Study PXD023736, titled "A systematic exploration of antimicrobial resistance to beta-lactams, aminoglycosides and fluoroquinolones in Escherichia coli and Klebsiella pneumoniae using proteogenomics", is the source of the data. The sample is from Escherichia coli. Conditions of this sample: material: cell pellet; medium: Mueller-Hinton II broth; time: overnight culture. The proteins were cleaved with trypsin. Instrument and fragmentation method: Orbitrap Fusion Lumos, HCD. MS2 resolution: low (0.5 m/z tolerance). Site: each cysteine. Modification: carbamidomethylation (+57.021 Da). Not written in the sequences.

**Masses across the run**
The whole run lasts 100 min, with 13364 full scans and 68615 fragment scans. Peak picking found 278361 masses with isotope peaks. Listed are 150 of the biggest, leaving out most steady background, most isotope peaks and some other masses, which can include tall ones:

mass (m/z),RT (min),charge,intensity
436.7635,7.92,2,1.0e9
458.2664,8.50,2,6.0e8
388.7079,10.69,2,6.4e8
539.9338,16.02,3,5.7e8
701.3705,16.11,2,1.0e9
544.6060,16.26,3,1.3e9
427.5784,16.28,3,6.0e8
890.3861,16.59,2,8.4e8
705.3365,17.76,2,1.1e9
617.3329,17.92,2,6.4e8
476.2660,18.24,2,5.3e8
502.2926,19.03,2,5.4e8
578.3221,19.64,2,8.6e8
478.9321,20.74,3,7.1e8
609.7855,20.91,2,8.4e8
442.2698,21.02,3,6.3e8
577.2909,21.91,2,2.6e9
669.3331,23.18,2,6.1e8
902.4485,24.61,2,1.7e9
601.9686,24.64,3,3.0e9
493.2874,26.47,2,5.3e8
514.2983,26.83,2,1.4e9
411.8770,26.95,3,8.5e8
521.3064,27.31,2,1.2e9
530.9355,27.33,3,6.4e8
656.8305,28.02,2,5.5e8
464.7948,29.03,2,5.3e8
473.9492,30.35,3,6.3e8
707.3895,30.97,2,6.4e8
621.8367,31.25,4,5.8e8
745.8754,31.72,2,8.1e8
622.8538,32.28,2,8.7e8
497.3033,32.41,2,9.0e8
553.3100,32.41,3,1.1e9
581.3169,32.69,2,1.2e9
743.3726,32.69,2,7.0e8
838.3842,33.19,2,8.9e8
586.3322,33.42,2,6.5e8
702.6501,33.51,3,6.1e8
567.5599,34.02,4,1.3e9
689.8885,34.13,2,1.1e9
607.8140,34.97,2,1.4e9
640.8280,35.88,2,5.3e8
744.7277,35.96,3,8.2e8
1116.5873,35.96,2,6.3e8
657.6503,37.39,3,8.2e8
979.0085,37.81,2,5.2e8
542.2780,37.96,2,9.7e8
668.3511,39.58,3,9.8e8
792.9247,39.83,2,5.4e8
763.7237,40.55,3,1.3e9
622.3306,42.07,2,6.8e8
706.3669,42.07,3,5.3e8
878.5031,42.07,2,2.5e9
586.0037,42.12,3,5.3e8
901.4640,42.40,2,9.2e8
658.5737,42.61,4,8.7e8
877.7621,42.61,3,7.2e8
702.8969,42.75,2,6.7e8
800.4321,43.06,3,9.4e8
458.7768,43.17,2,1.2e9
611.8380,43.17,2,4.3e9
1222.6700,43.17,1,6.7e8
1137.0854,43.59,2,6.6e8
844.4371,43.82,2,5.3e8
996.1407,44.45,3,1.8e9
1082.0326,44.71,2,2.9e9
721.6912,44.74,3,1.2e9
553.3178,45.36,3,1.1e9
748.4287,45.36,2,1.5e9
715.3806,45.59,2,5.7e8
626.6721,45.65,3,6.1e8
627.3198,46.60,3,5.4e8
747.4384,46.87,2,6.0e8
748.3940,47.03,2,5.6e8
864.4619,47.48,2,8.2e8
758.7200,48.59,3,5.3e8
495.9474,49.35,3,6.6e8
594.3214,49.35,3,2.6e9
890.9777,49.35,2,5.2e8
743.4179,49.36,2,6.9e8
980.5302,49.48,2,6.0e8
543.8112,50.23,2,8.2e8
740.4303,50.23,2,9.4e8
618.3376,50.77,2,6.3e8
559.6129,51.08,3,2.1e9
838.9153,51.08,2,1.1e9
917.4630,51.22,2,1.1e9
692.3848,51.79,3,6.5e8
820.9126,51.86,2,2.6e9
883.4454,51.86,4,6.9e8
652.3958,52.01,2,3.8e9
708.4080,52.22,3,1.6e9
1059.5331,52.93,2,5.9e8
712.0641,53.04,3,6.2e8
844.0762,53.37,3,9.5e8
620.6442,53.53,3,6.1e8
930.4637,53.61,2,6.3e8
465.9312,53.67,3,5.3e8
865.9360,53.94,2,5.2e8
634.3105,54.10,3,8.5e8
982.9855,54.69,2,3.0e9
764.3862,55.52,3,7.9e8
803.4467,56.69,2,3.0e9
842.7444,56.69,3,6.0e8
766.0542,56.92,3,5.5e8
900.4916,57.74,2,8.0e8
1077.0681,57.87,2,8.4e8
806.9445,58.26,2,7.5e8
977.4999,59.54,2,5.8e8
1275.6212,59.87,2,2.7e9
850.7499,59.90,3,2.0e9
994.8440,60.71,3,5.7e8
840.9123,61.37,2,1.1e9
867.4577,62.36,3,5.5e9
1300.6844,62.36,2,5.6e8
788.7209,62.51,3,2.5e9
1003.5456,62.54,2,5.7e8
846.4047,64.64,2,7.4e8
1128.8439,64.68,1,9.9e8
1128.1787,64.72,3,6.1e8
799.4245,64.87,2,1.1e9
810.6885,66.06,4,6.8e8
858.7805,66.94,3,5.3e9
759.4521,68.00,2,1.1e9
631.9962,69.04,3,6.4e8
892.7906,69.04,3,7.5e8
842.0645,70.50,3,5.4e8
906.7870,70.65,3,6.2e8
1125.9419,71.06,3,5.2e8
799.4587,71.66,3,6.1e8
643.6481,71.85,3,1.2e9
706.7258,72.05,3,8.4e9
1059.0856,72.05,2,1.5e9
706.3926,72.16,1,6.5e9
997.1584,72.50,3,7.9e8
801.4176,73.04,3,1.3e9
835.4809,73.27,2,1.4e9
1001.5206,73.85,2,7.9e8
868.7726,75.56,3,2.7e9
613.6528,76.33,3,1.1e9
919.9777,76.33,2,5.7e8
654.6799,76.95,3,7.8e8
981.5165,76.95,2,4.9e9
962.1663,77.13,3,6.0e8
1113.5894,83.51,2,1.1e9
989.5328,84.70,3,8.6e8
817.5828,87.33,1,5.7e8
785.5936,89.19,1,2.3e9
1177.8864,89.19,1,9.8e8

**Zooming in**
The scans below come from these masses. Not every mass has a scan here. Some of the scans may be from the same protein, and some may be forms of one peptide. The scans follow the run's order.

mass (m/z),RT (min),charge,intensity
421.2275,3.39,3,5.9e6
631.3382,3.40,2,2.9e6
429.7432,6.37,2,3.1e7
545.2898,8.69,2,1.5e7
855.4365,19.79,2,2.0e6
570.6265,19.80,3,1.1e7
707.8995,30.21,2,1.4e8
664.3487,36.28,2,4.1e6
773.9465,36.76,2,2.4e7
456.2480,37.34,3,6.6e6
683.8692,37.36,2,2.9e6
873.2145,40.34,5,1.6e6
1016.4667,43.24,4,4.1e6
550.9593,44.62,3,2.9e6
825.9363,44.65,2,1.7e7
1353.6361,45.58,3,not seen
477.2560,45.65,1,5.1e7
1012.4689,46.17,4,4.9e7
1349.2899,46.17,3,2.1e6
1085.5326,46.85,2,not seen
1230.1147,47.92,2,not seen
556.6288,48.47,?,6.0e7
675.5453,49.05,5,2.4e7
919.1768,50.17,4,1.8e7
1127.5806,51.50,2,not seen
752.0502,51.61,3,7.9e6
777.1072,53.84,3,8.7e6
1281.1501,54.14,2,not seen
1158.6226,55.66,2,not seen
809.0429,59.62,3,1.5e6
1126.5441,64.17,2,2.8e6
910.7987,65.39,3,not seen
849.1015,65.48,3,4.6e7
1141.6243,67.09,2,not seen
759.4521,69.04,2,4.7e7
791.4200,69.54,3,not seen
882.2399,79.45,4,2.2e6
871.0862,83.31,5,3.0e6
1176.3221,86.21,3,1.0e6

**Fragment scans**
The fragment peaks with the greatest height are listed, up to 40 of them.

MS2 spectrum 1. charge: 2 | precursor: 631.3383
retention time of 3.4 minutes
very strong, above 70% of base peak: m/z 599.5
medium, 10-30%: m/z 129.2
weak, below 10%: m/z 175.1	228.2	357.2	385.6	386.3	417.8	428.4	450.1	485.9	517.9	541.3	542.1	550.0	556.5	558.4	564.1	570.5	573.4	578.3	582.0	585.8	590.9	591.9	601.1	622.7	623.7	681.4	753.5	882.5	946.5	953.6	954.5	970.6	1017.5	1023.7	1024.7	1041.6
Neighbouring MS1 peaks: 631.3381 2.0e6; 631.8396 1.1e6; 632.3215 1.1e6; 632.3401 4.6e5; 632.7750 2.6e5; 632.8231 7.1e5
Peak identities: 175.1 -> y(1)+; 228.2 -> b(2)+; 541.3 -> y(4)-NH3+; 582.0 -> y(9)++; 1017.5 -> y(8)-NH3+
Proposed peptides: {"VKAEM[Oxidation]ENLRR": 0.90}

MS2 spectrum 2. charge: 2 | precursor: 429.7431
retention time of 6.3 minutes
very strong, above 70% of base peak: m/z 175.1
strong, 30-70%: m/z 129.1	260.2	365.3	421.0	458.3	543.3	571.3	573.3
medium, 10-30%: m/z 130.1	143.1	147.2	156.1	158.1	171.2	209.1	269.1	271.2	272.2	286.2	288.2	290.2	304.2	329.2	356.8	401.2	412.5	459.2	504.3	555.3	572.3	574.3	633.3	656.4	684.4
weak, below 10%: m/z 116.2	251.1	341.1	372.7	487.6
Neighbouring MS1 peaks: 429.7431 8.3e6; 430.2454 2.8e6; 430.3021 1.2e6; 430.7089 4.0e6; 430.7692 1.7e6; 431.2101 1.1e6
Peak identities: 158.1 -> y(1)-NH3+; 175.1 -> y(1)+; 269.1 -> b(2)-NH3+; 271.2 -> y(2)-NH3+; 286.2 -> b(2)+; 288.2 -> y(2)+; 365.3 -> y(6)++; 401.2 -> b(3)+ or y(3)+; 421.0 -> p-H2O++; 458.3 -> y(4)+; 459.2 -> y(4)+ isotope; 571.3 -> b(5)+; 572.3 -> b(5)+ isotope; 573.3 -> y(5)+; 574.3 -> y(5)+ isotope; 656.4 -> a(6)+; 684.4 -> b(6)+
Proposed peptides: {"ERDGILR": 0.75, "ERDVALR": 0.20}
Different peptides fit this precursor.

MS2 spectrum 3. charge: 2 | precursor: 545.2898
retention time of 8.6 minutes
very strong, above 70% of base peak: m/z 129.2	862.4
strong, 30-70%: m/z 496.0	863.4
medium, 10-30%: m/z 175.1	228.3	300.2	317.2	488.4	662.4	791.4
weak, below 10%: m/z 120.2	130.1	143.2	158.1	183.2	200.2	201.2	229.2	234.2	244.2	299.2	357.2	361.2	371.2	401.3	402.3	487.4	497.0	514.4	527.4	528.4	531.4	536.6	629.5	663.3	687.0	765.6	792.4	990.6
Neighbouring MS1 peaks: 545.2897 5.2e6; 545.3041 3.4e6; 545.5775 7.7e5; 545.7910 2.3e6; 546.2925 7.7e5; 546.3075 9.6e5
Against scan 1, this peptide measures about 172.10 Da lighter. Shared peaks include that scan's b(2)+ and y(1)+. Shifted by that mass, divided by the ion's charge: scan 1's y(9)++ to 496.0 (y(8)++ here).
Peak identities: 158.1 -> y(1)-NH3+; 175.1 -> y(1)+; 200.2 -> a(2)+; 228.3 -> b(2)+; 299.2 -> b(3)+; 402.3 -> y(3)+; 496.0 -> y(8)++; 514.4 -> y(4)-NH3+; 531.4 -> y(4)+; 662.4 -> y(5)+; 663.3 -> y(5)+ isotope; 791.4 -> y(6)+; 792.4 -> y(6)+ isotope; 862.4 -> y(7)+; 863.4 -> y(7)+ isotope; 990.6 -> y(8)+
Proposed peptides: {"VKAEMENLR": 0.99}

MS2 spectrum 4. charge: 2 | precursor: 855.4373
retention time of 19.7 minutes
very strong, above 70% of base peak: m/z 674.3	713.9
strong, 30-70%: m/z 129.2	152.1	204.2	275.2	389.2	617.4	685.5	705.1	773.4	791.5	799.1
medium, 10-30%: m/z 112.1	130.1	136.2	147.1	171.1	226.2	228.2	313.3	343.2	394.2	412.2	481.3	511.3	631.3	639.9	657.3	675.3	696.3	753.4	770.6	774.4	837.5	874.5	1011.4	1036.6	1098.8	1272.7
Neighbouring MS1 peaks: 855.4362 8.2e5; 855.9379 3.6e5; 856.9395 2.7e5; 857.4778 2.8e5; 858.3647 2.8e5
Peak identities: 129.2 -> y(1)-H2O+; 147.1 -> y(1)+; 171.1 -> b(2)+; 204.2 -> y(2)+; 275.2 -> y(3)+; 313.3 -> a(4)+; 389.2 -> y(4)+; 617.4 -> y(6)+; 657.3 -> y(7)-NH3+; 674.3 -> y(7)+; 675.3 -> y(7)+ isotope; 685.5 -> y(14)++; 713.9 -> y(15)++; 770.6 -> y(16)++; 773.4 -> y(8)+; 774.4 -> y(8)+ isotope; 799.1 -> y(17)++; 874.5 -> y(9)+; 1011.4 -> y(10)+; 1036.6 -> b(11)+; 1272.7 -> y(13)+
Proposed peptides: {"IGIGPSSSHTVGPMNAGK": 0.99}

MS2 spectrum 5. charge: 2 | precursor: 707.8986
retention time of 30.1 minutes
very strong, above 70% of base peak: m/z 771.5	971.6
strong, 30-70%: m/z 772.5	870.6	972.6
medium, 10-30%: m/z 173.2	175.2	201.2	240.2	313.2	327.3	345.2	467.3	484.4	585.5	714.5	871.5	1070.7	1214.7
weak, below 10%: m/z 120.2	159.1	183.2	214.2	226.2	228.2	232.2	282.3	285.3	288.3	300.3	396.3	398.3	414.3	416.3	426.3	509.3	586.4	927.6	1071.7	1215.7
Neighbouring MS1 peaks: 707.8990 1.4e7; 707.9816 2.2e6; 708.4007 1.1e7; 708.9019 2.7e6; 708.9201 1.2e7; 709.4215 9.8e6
Peak identities: 173.2 -> a(2)+; 175.2 -> y(1)+; 183.2 -> b(2)-H2O+; 201.2 -> b(2)+; 240.2 -> b(3)-H2O+; 288.3 -> y(2)+; 327.3 -> b(4)-H2O+; 345.2 -> b(4)+; 416.3 -> a(5)+; 426.3 -> b(5)-H2O+; 467.3 -> y(4)-NH3+; 484.4 -> y(4)+; 585.5 -> y(5)+; 586.4 -> y(5)+ isotope; 714.5 -> y(6)+; 771.5 -> y(7)+; 772.5 -> y(7)+ isotope; 870.6 -> y(8)+; 871.5 -> y(8)+ isotope; 971.6 -> y(9)+; 972.6 -> y(9)+ isotope; 1070.7 -> y(10)+; 1071.7 -> y(10)+ isotope; 1214.7 -> y(12)+; 1215.7 -> y(12)+ isotope
Proposed peptides: {"LSGSVTVGETPVIR": 0.99}

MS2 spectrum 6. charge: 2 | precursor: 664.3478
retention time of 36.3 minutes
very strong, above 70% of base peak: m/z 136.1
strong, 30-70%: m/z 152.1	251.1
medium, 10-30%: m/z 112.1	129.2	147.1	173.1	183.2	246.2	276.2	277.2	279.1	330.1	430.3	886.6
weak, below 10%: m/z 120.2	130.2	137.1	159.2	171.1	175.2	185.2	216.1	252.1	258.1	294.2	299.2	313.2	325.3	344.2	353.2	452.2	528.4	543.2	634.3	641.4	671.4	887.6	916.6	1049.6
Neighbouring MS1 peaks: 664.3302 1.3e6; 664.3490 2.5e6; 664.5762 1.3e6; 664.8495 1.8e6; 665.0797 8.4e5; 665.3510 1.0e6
Peak identities: 129.2 -> y(1)-H2O+; 136.1 -> imm. Y; 147.1 -> y(1)+; 246.2 -> y(2)+; 251.1 -> a(2)+; 279.1 -> b(2)+; 430.3 -> y(4)+; 671.4 -> y(6)+; 886.6 -> y(8)+; 887.6 -> y(8)+ isotope; 1049.6 -> y(9)+
Proposed peptides: {"DYYSQQIAIVK": 0.99}

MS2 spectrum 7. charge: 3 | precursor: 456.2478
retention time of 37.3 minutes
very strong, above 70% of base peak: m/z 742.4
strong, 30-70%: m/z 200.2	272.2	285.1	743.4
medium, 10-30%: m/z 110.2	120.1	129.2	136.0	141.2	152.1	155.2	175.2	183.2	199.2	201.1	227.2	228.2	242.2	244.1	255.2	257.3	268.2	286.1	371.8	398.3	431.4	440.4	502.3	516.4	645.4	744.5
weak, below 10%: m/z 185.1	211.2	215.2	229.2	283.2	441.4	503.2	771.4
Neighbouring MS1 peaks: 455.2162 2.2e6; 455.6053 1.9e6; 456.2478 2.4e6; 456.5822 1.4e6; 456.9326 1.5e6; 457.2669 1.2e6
Peak identities: 110.2 -> imm. H; 120.1 -> imm. F; 175.2 -> y(1)+; 200.2 -> a(2)+; 228.2 -> b(2)+; 255.2 -> y(2)-NH3+; 272.2 -> y(2)+; 371.8 -> y(6)++; 431.4 -> y(7)-H2O++; 440.4 -> y(7)++; 516.4 -> y(4)+; 645.4 -> y(5)+; 742.4 -> y(6)+; 743.4 -> y(6)+ isotope
Proposed peptides: {"NIIFHPEMLPR": 0.99}

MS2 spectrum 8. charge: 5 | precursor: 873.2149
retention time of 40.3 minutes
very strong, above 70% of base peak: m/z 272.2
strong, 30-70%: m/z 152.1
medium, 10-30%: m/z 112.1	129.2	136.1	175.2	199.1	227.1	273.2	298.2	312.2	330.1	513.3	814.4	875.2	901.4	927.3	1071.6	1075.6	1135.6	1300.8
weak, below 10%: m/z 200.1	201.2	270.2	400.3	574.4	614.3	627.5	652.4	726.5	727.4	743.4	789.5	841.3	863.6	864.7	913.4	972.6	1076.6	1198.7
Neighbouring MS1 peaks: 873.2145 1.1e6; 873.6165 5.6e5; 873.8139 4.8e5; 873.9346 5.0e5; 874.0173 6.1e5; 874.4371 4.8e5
Peak identities: 152.1 -> b(3)++; 175.2 -> y(1)+; 272.2 -> y(2)+; 614.3 -> y(5)+; 726.5 -> y(6)-NH3+; 743.4 -> y(6)+; 789.5 -> b(7)+; 814.4 -> y(7)+; 901.4 -> y(8)+; 927.3 -> b(17)++; 972.6 -> y(9)+; 1198.7 -> y(11)+
Proposed peptides: {"SSKEQKTPEGQAPEEIIMDQHEEIEAVEPEASAEQVDPR isolated at M+1": 0.85}

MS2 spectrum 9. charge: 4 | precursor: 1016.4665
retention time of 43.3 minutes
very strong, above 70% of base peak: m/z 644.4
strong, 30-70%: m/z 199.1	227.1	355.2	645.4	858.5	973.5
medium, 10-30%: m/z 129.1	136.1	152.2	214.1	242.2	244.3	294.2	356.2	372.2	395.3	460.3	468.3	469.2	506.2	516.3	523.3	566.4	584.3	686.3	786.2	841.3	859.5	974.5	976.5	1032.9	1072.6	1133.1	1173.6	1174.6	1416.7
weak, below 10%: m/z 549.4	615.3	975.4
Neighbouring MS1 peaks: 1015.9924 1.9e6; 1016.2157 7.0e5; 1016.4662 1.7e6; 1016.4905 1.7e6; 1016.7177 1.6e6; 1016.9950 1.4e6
Peak identities: 129.1 -> y(1)-H2O+; 199.1 -> b(2)+; 566.4 -> b(6)-H2O+; 584.3 -> b(6)+; 644.4 -> y(5)+; 645.4 -> y(5)+ isotope; 786.2 -> y(14)++; 858.5 -> y(7)+; 859.5 -> y(7)+ isotope; 1032.9 -> b(18)++
Proposed peptides: {"TPEGQAPEEIIM[Oxidation]DQHEEIEAVEPEASAEQVDPRDEK isolated at M+1": 0.45, "TPEGQAPEEIIM[Oxidation]DQ[Deamidated]HEEIEAVEPEASAEQVDPRDEK": 0.10}

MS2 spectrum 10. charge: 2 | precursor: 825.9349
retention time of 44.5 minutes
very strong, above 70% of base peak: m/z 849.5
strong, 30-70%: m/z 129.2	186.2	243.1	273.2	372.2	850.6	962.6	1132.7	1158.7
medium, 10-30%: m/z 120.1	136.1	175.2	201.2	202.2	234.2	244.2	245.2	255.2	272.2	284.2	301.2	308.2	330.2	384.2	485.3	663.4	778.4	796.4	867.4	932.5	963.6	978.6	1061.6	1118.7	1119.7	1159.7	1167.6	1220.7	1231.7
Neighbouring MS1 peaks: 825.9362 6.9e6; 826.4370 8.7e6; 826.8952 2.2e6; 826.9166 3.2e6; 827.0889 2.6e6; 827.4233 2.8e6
Peak identities: 175.2 -> y(1)+; 255.2 -> y(2)-NH3+; 272.2 -> y(2)+; 485.3 -> y(4)+; 849.5 -> y(8)+; 850.6 -> y(8)+ isotope; 962.6 -> y(9)+; 963.6 -> y(9)+ isotope; 1061.6 -> y(10)+; 1118.7 -> y(11)+; 1119.7 -> y(11)+ isotope
Proposed peptides: {"GMNTEGVLPGPLNVPR": 0.90}

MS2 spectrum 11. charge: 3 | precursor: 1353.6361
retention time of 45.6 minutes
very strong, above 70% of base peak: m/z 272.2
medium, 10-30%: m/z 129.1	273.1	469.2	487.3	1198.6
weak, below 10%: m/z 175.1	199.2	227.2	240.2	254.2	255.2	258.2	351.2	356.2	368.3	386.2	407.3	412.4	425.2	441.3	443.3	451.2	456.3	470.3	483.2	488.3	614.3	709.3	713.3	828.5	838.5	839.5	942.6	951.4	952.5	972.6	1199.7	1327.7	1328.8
Peak identities: 175.1 -> y(1)+; 240.2 -> b(2)-H2O+; 254.2 -> y(2)-H2O+; 255.2 -> y(2)-NH3+; 258.2 -> b(2)+; 272.2 -> y(2)+; 368.3 -> b(3)-H2O+; 386.2 -> b(3)+; 451.2 -> y(8)++; 469.2 -> b(4)-H2O+ or y(4)-NH3+; 487.3 -> b(4)+; 488.3 -> b(4)+ isotope; 614.3 -> y(5)+; 713.3 -> b(6)+; 972.6 -> y(9)+; 1198.6 -> y(11)+; 1199.7 -> y(11)+ isotope; 1327.7 -> y(12)+; 1328.8 -> y(12)+ isotope
Proposed peptides: {"EQKTPEGQAPEEIIMDQHEEIEAVEPEASAEQVDPR": 0.90}

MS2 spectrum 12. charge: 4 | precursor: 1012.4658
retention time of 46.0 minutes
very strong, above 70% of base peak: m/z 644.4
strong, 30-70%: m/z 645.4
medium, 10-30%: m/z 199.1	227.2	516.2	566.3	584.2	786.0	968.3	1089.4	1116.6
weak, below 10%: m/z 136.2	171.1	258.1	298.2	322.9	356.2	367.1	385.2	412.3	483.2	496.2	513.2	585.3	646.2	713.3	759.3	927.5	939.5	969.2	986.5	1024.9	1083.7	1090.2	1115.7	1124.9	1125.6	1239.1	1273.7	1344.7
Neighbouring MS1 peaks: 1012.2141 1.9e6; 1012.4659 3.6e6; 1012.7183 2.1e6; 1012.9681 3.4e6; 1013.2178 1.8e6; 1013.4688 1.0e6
Peak identities: 171.1 -> a(2)+; 199.1 -> b(2)+; 258.1 -> y(2)-H2O+; 322.9 -> y(5)++; 367.1 -> b(4)-H2O+; 385.2 -> b(4)+; 496.2 -> b(5)-NH3+; 513.2 -> b(5)+; 566.3 -> b(6)-H2O+; 584.2 -> b(6)+; 585.3 -> b(6)+ isotope; 644.4 -> y(5)+; 645.4 -> y(5)+ isotope; 759.3 -> y(6)+; 786.0 -> y(14)++; 939.5 -> b(9)+; 968.3 -> b(17)++; 986.5 -> y(8)+; 1024.9 -> b(18)++; 1089.4 -> b(19)++; 1115.7 -> y(9)+ or b(20)-H2O++; 1273.7 -> y(11)+; 1344.7 -> y(12)+
Proposed peptides: {"TPEGQAPEEIIMDQHEEIEAVEPEASAEQVDPRDEK isolated at M+1": 0.45, "TPEGQAPEEIIMDQ[Deamidated]HEEIEAVEPEASAEQVDPRDEK": 0.35}
A deamidated peptide is hard to tell from a heavier isotope of the unmodified one.

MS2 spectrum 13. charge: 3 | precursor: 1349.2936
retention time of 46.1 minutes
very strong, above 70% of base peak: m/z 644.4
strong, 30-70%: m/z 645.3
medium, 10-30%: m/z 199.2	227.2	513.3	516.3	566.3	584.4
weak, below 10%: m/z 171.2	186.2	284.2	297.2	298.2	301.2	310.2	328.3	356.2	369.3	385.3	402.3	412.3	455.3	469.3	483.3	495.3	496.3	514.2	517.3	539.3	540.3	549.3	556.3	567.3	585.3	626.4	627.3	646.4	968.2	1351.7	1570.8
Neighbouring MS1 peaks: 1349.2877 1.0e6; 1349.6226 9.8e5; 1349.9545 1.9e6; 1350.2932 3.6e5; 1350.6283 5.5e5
Peak identities: 171.2 -> a(2)+; 199.2 -> b(2)+; 310.2 -> b(3)-H2O+; 328.3 -> b(3)+; 385.3 -> b(4)+; 495.3 -> b(5)-H2O+; 513.3 -> b(5)+; 514.2 -> b(5)+ isotope; 556.3 -> a(6)+; 566.3 -> b(6)-H2O+; 584.4 -> b(6)+; 585.3 -> b(6)+ isotope; 626.4 -> y(5)-H2O+; 627.3 -> y(5)-NH3+; 644.4 -> y(5)+; 645.3 -> y(5)+ isotope; 968.2 -> b(17)++; 1351.7 -> b(24)++; 1570.8 -> y(14)+
Proposed peptides: {"TPEGQAPEEIIMDQHEEIEAVEPEASAEQVDPRDEK": 0.90}

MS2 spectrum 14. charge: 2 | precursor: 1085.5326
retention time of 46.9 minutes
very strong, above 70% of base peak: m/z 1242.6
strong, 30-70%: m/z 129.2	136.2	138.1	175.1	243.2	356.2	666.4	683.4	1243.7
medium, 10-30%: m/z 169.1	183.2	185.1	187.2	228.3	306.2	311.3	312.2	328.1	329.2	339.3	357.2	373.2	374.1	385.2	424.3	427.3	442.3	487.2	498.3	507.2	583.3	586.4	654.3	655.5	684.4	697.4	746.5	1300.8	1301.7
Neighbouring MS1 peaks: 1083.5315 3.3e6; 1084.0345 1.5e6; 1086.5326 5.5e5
Peak identities: 175.1 -> y(1)+; 228.3 -> b(2)+; 328.1 -> a(3)+; 339.3 -> b(3)-NH3+; 356.2 -> b(3)+; 487.2 -> b(4)+; 583.3 -> b(5)-NH3+; 586.4 -> y(4)+; 666.4 -> y(5)-NH3+; 683.4 -> y(5)+; 684.4 -> y(5)+ isotope; 1242.6 -> y(10)+; 1243.7 -> y(10)+ isotope
Proposed peptides: {"LNQMLSLQPCSNTPPQWR": 0.90}

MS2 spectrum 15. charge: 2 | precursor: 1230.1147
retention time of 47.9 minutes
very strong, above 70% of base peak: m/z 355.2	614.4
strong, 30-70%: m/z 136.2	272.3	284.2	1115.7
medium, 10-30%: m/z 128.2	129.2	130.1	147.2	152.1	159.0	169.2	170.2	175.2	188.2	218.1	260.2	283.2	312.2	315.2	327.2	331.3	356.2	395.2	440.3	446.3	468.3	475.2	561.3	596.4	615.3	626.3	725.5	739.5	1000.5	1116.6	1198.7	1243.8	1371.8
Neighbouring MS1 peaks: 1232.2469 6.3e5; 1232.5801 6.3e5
Peak identities: 129.2 -> y(1)-H2O+; 130.1 -> y(1)-NH3+; 147.2 -> y(1)+; 260.2 -> y(2)+; 315.2 -> b(3)+; 331.3 -> y(3)+; 395.2 -> b(4)-NH3+; 446.3 -> y(4)+; 596.4 -> y(6)-H2O+; 614.4 -> y(6)+; 615.3 -> y(6)+ isotope; 626.3 -> b(6)+; 725.5 -> y(7)-NH3+; 739.5 -> b(7)+; 1000.5 -> b(9)+; 1115.7 -> b(10)+; 1116.6 -> b(10)+ isotope; 1198.7 -> y(10)-H2O+; 1243.8 -> b(11)+; 1371.8 -> b(12)+
Proposed peptides: {"GTRPLTLNFDQQCWQPADAIK": 0.99}

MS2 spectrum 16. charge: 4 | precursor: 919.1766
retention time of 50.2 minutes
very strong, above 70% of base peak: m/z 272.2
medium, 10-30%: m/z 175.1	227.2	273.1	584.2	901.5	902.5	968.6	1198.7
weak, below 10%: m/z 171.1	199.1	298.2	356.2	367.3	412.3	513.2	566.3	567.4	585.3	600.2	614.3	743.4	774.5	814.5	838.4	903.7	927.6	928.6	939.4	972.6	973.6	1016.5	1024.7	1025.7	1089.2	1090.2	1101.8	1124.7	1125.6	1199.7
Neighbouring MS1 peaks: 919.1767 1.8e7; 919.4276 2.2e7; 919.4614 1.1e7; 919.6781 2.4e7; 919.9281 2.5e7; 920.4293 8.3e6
Compared with scan 13, this peptide measures about 372.18 Da lighter. The peaks in common include that scan's b(2)+, b(5)+ and b(6)+. Moved by the same mass: scan 13's y(5)+ to 272.2 (y(2)+ here), y(14)+ to 1198.7 (y(11)+ here).
Peak identities: 171.1 -> a(2)+; 175.1 -> y(1)+; 199.1 -> b(2)+; 272.2 -> y(2)+; 367.3 -> b(4)-H2O+; 513.2 -> b(5)+; 566.3 -> b(6)-H2O+; 584.2 -> b(6)+; 585.3 -> b(6)+ isotope; 614.3 -> y(5)+; 743.4 -> y(6)+; 814.5 -> y(7)+; 901.5 -> y(8)+; 939.4 -> b(9)+; 972.6 -> y(9)+; 973.6 -> y(9)+ isotope; 1024.7 -> b(18)++; 1089.2 -> b(19)++; 1124.7 -> b(20)++; 1198.7 -> y(11)+; 1199.7 -> y(11)+ isotope
Proposed peptides: {"TPEGQAPEEIIMDQHEEIEAVEPEASAEQVDPR": 0.99}

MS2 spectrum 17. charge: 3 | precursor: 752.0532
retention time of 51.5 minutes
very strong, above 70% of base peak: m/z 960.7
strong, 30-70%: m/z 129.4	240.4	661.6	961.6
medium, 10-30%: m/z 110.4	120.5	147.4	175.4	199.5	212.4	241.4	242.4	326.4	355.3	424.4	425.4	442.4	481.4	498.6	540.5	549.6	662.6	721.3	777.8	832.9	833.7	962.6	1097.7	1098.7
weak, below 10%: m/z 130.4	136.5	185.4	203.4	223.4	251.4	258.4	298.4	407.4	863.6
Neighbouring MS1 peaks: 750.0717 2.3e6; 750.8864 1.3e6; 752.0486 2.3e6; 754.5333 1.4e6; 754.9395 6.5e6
Peak identities: 110.4 -> imm. H; 258.4 -> b(2)+; 355.3 -> b(3)-H2O+; 442.4 -> b(4)-H2O+; 498.6 -> y(4)+; 540.5 -> y(9)-H2O++; 549.6 -> y(9)++; 661.6 -> y(5)+; 662.6 -> y(5)+ isotope; 721.3 -> y(12)++; 777.8 -> y(13)++; 863.6 -> y(7)+; 960.7 -> y(8)+; 961.6 -> y(8)+ isotope; 1097.7 -> y(9)+; 1098.7 -> y(9)+ isotope
Proposed peptides: {"EQDSLQLTELHPSDYPLLR": 0.99}

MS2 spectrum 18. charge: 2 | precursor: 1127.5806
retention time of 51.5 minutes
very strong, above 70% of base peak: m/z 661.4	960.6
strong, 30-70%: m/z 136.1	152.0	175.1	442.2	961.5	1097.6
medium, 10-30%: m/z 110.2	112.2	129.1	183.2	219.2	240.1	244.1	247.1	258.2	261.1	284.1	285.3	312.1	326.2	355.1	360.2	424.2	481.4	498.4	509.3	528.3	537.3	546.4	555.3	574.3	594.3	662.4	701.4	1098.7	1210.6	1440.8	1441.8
Same neutral mass as scan 17, in a different charge state and at about the same time. Shared peaks include that scan's b(2)+, y(4)+, y(5)+, y(8)+ and y(9)+.
Peak identities: 110.2 -> imm. H; 136.1 -> imm. Y; 175.1 -> y(1)+; 240.1 -> b(2)-H2O+; 258.2 -> b(2)+; 355.1 -> b(3)-H2O+; 442.2 -> b(4)-H2O+; 481.4 -> y(4)-NH3+; 498.4 -> y(4)+; 555.3 -> b(5)-H2O+; 661.4 -> y(5)+; 662.4 -> y(5)+ isotope; 701.4 -> b(6)+; 960.6 -> y(8)+; 961.5 -> y(8)+ isotope; 1097.6 -> y(9)+; 1098.7 -> y(9)+ isotope; 1210.6 -> y(10)+; 1440.8 -> y(12)+; 1441.8 -> y(12)+ isotope
Proposed peptides: {"EQDSLQLTELHPSDYPLLR": 0.90}

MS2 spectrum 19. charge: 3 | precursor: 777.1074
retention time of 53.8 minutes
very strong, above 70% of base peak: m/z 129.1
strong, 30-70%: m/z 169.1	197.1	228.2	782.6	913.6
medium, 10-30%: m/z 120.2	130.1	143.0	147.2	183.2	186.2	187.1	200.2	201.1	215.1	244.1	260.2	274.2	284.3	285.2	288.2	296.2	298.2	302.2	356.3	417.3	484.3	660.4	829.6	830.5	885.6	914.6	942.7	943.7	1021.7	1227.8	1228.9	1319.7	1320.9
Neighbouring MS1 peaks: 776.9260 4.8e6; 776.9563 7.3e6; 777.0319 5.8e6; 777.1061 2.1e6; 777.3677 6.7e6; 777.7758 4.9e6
Peak identities: 129.1 -> y(1)-H2O+; 147.2 -> y(1)+; 183.2 -> b(2)-NH3+; 187.1 -> y(3)++; 200.2 -> b(2)+; 260.2 -> y(2)+; 356.3 -> y(3)-NH3+; 484.3 -> b(5)-NH3+ or y(4)-H2O+; 660.4 -> y(11)++; 1319.7 -> y(11)+; 1320.9 -> y(11)+ isotope
Proposed peptides: {"AKSTLTPVVISNMDEIKELIK": 0.90}

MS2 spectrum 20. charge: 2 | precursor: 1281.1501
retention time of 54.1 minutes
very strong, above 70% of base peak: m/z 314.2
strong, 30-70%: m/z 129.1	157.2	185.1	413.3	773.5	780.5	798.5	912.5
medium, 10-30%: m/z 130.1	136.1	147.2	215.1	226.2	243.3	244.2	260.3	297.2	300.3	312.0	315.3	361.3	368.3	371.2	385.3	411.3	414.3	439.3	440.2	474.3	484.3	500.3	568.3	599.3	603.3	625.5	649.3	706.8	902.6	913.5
Peak identities: 129.1 -> y(1)-H2O+; 147.2 -> y(1)+; 157.2 -> a(2)+; 185.1 -> b(2)+; 243.3 -> y(2)-NH3+; 260.3 -> y(2)+; 314.2 -> b(3)+; 361.3 -> y(3)+; 385.3 -> a(4)+; 413.3 -> b(4)+; 474.3 -> y(4)+; 484.3 -> b(5)+; 599.3 -> b(6)+; 603.3 -> y(5)+; 773.5 -> y(7)+; 780.5 -> b(8)-H2O+; 798.5 -> b(8)+; 902.6 -> y(8)+; 912.5 -> b(9)+; 913.5 -> b(9)+ isotope
Proposed peptides: {"ALEVADKANPDMSAM[Oxidation]VEGIELTLK": 0.50, "ALEVADKANPDM[Oxidation]SAMVEGIELTLK": 0.50}
Localization is not certain.

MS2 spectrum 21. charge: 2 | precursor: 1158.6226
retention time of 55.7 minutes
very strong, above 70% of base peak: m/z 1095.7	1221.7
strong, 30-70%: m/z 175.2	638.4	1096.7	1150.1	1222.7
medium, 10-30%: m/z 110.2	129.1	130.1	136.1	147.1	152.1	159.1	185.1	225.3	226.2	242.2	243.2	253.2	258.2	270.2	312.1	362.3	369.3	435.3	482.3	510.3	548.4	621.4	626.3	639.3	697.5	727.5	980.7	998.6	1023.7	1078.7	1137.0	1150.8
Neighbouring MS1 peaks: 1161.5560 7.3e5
Peak identities: 129.1 -> a(1)+; 175.2 -> y(1)+; 242.2 -> a(2)+; 253.2 -> b(2)-NH3+; 270.2 -> b(2)+; 435.3 -> y(3)+; 548.4 -> y(4)+; 621.4 -> b(6)-NH3+; 638.4 -> b(6)+; 639.3 -> b(6)+ isotope; 980.7 -> b(9)+; 1078.7 -> b(10)-NH3+; 1095.7 -> b(10)+; 1096.7 -> b(10)+ isotope; 1150.1 -> p-H2O++; 1221.7 -> y(12)+; 1222.7 -> y(12)+ isotope
Proposed peptides: {"RLPGVDITQN[Deamidated]GGSGQLSSIFIR": 0.90}

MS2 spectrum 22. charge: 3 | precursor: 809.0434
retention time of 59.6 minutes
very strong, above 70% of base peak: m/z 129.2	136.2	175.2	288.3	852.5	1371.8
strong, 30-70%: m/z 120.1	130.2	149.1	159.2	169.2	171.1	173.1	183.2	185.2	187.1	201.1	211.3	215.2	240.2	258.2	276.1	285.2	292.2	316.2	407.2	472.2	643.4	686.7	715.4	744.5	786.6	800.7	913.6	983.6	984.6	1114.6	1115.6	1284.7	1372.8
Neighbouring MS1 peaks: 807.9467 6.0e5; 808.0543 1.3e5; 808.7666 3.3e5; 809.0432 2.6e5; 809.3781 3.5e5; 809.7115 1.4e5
Peak identities: 136.2 -> imm. Y; 175.2 -> y(1)+; 288.3 -> y(2)+; 292.2 -> b(2)+; 407.2 -> b(3)+; 472.2 -> y(4)+; 686.7 -> y(12)++; 715.4 -> y(6)+; 786.6 -> y(14)++; 852.5 -> y(7)+; 983.6 -> y(8)+; 984.6 -> y(8)+ isotope; 1114.6 -> y(9)+; 1115.6 -> y(9)+ isotope; 1284.7 -> y(11)+; 1371.8 -> y(12)+; 1372.8 -> y(12)+ isotope
Proposed peptides: {"MCDYNGLSISGLMMHNELALR": 0.99}

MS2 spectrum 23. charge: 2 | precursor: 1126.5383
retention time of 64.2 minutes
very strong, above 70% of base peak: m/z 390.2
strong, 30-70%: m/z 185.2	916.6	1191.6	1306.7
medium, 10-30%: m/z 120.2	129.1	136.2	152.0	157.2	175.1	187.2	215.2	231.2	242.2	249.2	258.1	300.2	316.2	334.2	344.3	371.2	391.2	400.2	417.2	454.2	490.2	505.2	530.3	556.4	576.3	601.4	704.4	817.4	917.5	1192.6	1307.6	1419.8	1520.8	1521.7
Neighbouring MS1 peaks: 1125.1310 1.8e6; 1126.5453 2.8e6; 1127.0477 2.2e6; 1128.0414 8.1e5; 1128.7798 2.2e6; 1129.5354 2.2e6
Peak identities: 120.2 -> imm. F; 157.2 -> a(2)+; 175.1 -> y(1)+; 185.2 -> b(2)+; 242.2 -> b(3)+; 258.1 -> y(2)-H2O+; 316.2 -> y(3)-NH3+; 371.2 -> b(4)+; 390.2 -> y(4)+; 391.2 -> y(4)+ isotope; 505.2 -> y(5)+; 576.3 -> y(6)+; 601.4 -> b(6)-H2O+; 704.4 -> y(7)+; 817.4 -> y(8)+; 916.6 -> y(9)+; 917.5 -> y(9)+ isotope; 1191.6 -> y(11)+; 1192.6 -> y(11)+ isotope; 1306.7 -> y(12)+; 1307.6 -> y(12)+ isotope; 1419.8 -> y(13)+; 1520.8 -> y(14)+; 1521.7 -> y(14)+ isotope
Proposed peptides: {"ALGEFTITLDCDVLQADGGTR": 0.90}

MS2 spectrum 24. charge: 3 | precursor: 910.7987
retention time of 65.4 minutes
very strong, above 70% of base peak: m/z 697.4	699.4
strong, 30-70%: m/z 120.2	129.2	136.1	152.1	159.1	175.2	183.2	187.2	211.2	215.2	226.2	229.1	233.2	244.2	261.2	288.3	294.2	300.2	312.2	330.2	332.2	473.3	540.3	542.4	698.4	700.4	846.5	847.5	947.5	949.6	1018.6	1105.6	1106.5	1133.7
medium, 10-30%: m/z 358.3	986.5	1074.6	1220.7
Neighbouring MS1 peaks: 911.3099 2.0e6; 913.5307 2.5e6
Peak identities: 120.2 -> imm. F; 159.1 -> imm. W; 175.2 -> y(1)+; 473.3 -> y(5)+; 542.4 -> b(9)++; 699.4 -> y(7)+; 700.4 -> y(7)+ isotope; 846.5 -> y(8)+; 947.5 -> y(9)+; 986.5 -> b(8)+; 1018.6 -> y(10)+; 1105.6 -> y(11)+; 1106.5 -> y(11)+ isotope; 1220.7 -> y(23)++
Proposed peptides: {"ECPKWDGLPLTLDVSATFPEGAAVR isolated at M+1": 0.90}

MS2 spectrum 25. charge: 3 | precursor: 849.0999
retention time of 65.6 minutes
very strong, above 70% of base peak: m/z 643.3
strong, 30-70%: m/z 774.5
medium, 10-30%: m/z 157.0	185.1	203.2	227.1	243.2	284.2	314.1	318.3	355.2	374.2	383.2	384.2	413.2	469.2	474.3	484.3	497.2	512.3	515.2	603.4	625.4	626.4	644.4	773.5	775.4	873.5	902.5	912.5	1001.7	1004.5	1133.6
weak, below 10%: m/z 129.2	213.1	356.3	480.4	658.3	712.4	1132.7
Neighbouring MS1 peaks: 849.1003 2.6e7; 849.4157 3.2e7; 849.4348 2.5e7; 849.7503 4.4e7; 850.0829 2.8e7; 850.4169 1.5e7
Peak identities: 129.2 -> y(1)-H2O+; 185.1 -> b(2)+; 314.1 -> b(3)+; 413.2 -> b(4)+; 474.3 -> y(4)+; 484.3 -> b(5)+; 603.4 -> y(5)+; 773.5 -> y(7)+; 902.5 -> y(8)+; 912.5 -> b(9)+; 1001.7 -> y(9)+; 1132.7 -> y(10)+
Proposed peptides: {"ALEVADKANPDMSAMVEGIELTLK": 0.90}

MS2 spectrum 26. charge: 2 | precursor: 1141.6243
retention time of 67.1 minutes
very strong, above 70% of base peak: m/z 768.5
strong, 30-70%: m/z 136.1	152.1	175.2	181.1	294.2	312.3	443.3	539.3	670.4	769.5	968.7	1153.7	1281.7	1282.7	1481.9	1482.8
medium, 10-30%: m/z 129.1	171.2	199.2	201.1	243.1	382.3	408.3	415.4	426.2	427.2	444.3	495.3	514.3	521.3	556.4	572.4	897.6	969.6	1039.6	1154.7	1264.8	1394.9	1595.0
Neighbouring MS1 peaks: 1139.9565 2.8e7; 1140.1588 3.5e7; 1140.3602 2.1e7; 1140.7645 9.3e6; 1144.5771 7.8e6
Peak identities: 175.2 -> y(1)+; 426.2 -> b(5)-H2O+; 444.3 -> b(5)+; 539.3 -> b(6)-H2O+; 572.4 -> y(5)+; 670.4 -> b(7)-H2O+; 768.5 -> y(7)+; 769.5 -> y(7)+ isotope; 897.6 -> y(8)+; 968.7 -> y(9)+; 969.6 -> y(9)+ isotope; 1039.6 -> y(10)+; 1153.7 -> y(11)+; 1154.7 -> y(11)+ isotope; 1264.8 -> y(12)-NH3+; 1281.7 -> y(12)+; 1282.7 -> y(12)+ isotope; 1394.9 -> y(13)+; 1481.9 -> y(14)+; 1482.8 -> y(14)+ isotope; 1595.0 -> y(15)+
Proposed peptides: {"SGTPTLMISIQNAAEPVANLVR": 0.90}

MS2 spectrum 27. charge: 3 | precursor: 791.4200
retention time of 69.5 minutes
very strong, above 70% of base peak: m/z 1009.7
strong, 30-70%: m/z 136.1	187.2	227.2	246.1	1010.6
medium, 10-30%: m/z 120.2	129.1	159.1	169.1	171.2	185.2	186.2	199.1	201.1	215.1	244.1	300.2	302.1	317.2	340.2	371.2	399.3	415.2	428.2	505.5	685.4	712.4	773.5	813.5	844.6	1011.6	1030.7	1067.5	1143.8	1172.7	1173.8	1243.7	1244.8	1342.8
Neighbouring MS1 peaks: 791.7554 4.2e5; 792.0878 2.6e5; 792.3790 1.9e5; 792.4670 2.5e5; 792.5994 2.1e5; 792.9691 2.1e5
Peak identities: 136.1 -> imm. Y; 159.1 -> imm. W; 171.2 -> b(2)-H2O+; 246.1 -> b(3)+; 505.5 -> y(9)++; 712.4 -> y(6)+; 813.5 -> y(7)+; 1009.7 -> y(9)+; 1010.6 -> y(9)+ isotope; 1030.7 -> b(10)+; 1172.7 -> y(10)+; 1173.8 -> y(10)+ isotope; 1243.7 -> y(11)+; 1244.8 -> y(11)+ isotope; 1342.8 -> y(12)+
Proposed peptides: {"MGGVSLWDLAVAYPVTSHLTVR": 0.90}

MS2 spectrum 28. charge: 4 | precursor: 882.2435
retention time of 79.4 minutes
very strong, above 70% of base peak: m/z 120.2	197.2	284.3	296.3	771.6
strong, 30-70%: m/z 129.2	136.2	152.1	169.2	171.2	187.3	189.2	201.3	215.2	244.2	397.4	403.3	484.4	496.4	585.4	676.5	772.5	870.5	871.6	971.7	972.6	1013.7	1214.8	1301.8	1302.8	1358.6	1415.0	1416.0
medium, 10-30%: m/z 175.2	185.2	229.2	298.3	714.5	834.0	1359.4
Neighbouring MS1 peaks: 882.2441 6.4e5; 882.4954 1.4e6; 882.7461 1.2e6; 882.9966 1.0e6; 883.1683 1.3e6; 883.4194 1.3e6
Against scan 5, this peptide measures about 2111.16 Da heavier. The peaks in common include scan 5's y(1)+, y(4)+, y(5)+, y(6)+, y(7)+, y(8)+, y(9)+ and y(12)+.
Peak identities: 171.2 -> b(2)-H2O+; 175.2 -> y(1)+; 185.2 -> y(3)-H2O++; 189.2 -> b(2)+; 284.3 -> b(3)-H2O+; 403.3 -> b(4)+; 484.4 -> y(4)+; 585.4 -> y(5)+; 676.5 -> y(19)+++; 714.5 -> y(6)+; 771.6 -> y(7)+; 772.5 -> y(7)+ isotope; 870.5 -> y(8)+; 971.7 -> y(9)+; 972.6 -> y(9)+ isotope; 1013.7 -> y(19)++; 1214.8 -> y(12)+; 1301.8 -> y(13)+; 1302.8 -> y(13)+ isotope; 1358.6 -> y(25)++; 1415.0 -> y(14)+ or y(26)++
Proposed peptides: {"STLTPVVISNMDEIKELIKLSGSVTVGETPVIR": 0.90}

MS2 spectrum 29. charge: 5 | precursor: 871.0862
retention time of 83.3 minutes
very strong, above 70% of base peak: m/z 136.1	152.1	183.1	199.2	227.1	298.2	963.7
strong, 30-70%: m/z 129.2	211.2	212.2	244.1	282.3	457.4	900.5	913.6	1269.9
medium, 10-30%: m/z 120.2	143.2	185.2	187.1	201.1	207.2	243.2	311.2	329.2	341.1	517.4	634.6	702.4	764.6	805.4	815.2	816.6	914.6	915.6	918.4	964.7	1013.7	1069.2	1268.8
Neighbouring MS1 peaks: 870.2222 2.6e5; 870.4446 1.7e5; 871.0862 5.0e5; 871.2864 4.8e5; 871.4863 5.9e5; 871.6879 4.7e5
Peak identities: nothing assigned
Proposed peptides: no confident match

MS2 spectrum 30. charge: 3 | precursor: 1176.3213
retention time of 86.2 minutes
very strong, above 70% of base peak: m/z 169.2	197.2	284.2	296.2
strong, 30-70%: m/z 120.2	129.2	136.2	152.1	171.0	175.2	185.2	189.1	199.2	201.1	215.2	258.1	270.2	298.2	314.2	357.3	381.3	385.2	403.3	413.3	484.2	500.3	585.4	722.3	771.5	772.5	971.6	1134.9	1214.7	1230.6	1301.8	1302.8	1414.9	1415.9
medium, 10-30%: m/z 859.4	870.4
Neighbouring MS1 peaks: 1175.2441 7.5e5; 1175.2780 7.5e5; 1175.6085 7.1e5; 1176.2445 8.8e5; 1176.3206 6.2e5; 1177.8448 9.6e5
Peak identities: 175.2 -> y(1)+; 189.1 -> b(2)+; 270.2 -> y(2)-H2O+; 385.2 -> b(4)-H2O+; 403.3 -> b(4)+; 484.2 -> y(4)+; 500.3 -> b(5)+; 585.4 -> y(5)+; 771.5 -> y(7)+; 870.4 -> y(8)+ or b(16)-H2O++; 971.6 -> y(9)+; 1134.9 -> y(21)++; 1214.7 -> y(12)+; 1301.8 -> y(13)+; 1302.8 -> y(13)+ isotope; 1414.9 -> y(14)+ or y(26)++
Proposed peptides: {"STLTPVVISNMDEIKELIKLSGSVTVGETPVIR isolated at M+1": 0.80}

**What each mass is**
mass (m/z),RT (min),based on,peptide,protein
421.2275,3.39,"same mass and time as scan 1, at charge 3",VKAEM[Oxidation]ENLRR,grpE
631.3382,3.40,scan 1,VKAEM[Oxidation]ENLRR,grpE
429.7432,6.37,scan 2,ERDGILR (uncertain),"grpE, if the peptide is right"
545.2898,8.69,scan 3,VKAEMENLR,grpE
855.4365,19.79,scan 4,IGIGPSSSHTVGPMNAGK,tdcG
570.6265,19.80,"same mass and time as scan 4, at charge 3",IGIGPSSSHTVGPMNAGK,tdcG
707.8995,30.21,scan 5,LSGSVTVGETPVIR,crr
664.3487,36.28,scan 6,DYYSQQIAIVK,malS
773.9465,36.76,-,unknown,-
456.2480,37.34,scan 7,NIIFHPEMLPR,tdcG
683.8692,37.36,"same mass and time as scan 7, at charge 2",NIIFHPEMLPR,tdcG
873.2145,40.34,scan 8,SSKEQKTPEGQAPEEIIMDQHEEIEAVEPEASAEQVDPR isolated at M+1,grpE
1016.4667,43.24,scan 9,TPEGQAPEEIIM[Oxidation]DQHEEIEAVEPEASAEQVDPRDEK isolated at M+1 (only a guess),"grpE, if the peptide is right"
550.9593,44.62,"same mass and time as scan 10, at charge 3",GMNTEGVLPGPLNVPR,tdcG
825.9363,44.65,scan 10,GMNTEGVLPGPLNVPR,tdcG
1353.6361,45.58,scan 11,EQKTPEGQAPEEIIMDQHEEIEAVEPEASAEQVDPR,grpE
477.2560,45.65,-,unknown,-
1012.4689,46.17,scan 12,TPEGQAPEEIIMDQHEEIEAVEPEASAEQVDPRDEK isolated at M+1 (only a guess),"grpE, if the peptide is right"
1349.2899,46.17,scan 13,TPEGQAPEEIIMDQHEEIEAVEPEASAEQVDPRDEK,grpE
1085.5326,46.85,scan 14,LNQMLSLQPCSNTPPQWR,malS
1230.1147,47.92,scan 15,GTRPLTLNFDQQCWQPADAIK,malS
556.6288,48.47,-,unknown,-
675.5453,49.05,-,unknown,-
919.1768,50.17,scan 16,TPEGQAPEEIIMDQHEEIEAVEPEASAEQVDPR,grpE
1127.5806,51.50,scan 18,EQDSLQLTELHPSDYPLLR,rlmJ
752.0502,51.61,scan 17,EQDSLQLTELHPSDYPLLR,rlmJ
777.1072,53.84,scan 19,AKSTLTPVVISNMDEIKELIK,crr
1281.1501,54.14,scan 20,ALEVADKANPDMSAM[Oxidation]VEGIELTLK (site uncertain),grpE
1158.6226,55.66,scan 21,RLPGVDITQN[Deamidated]GGSGQLSSIFIR,btuB
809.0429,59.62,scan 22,MCDYNGLSISGLMMHNELALR,tdcG
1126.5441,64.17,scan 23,ALGEFTITLDCDVLQADGGTR,rph
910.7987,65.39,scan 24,ECPKWDGLPLTLDVSATFPEGAAVR isolated at M+1,malS
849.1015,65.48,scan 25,ALEVADKANPDMSAMVEGIELTLK,grpE
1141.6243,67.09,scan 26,SGTPTLMISIQNAAEPVANLVR,malS
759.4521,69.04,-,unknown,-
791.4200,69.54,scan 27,MGGVSLWDLAVAYPVTSHLTVR,btuB
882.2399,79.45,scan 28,STLTPVVISNMDEIKELIKLSGSVTVGETPVIR,crr
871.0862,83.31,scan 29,unknown,-
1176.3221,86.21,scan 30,STLTPVVISNMDEIKELIKLSGSVTVGETPVIR isolated at M+1 (uncertain),"crr, if the peptide is right"

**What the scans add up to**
- Scans 1, 3, 8, 11, 13, 16, 20 and 25: 7 peptides of Protein GrpE (grpE, Q7ABI1). These scans cover residues 2-43, 65-74 and 105-128 of its 197 residues. Scans 2, 9 and 12 may belong here too.
- Scans 4, 7, 10 and 22: 4 peptides of L-serine dehydratase TdcG (tdcG, P42630). These scans cover residues 10-27, 112-122, 180-200 and 223-238 of its 454 residues.
- Scans 5, 19 and 28: 3 peptides of PTS system glucose-specific EIIA component (crr, P69783). These scans cover residues 132-166 of its 169 residues. Scan 30 may belong here too.
- Scans 6, 14, 15, 24 and 26: 5 peptides of Alpha-amylase (malS, A0A0H3JJ49). These scans cover residues 45-83 and 98-155 of its 676 residues.
- Scans 21 and 27: 2 peptides of Vitamin B12 transporter BtuB (btuB, P06129). These scans cover residues 68-89 and 561-582 of its 614 residues.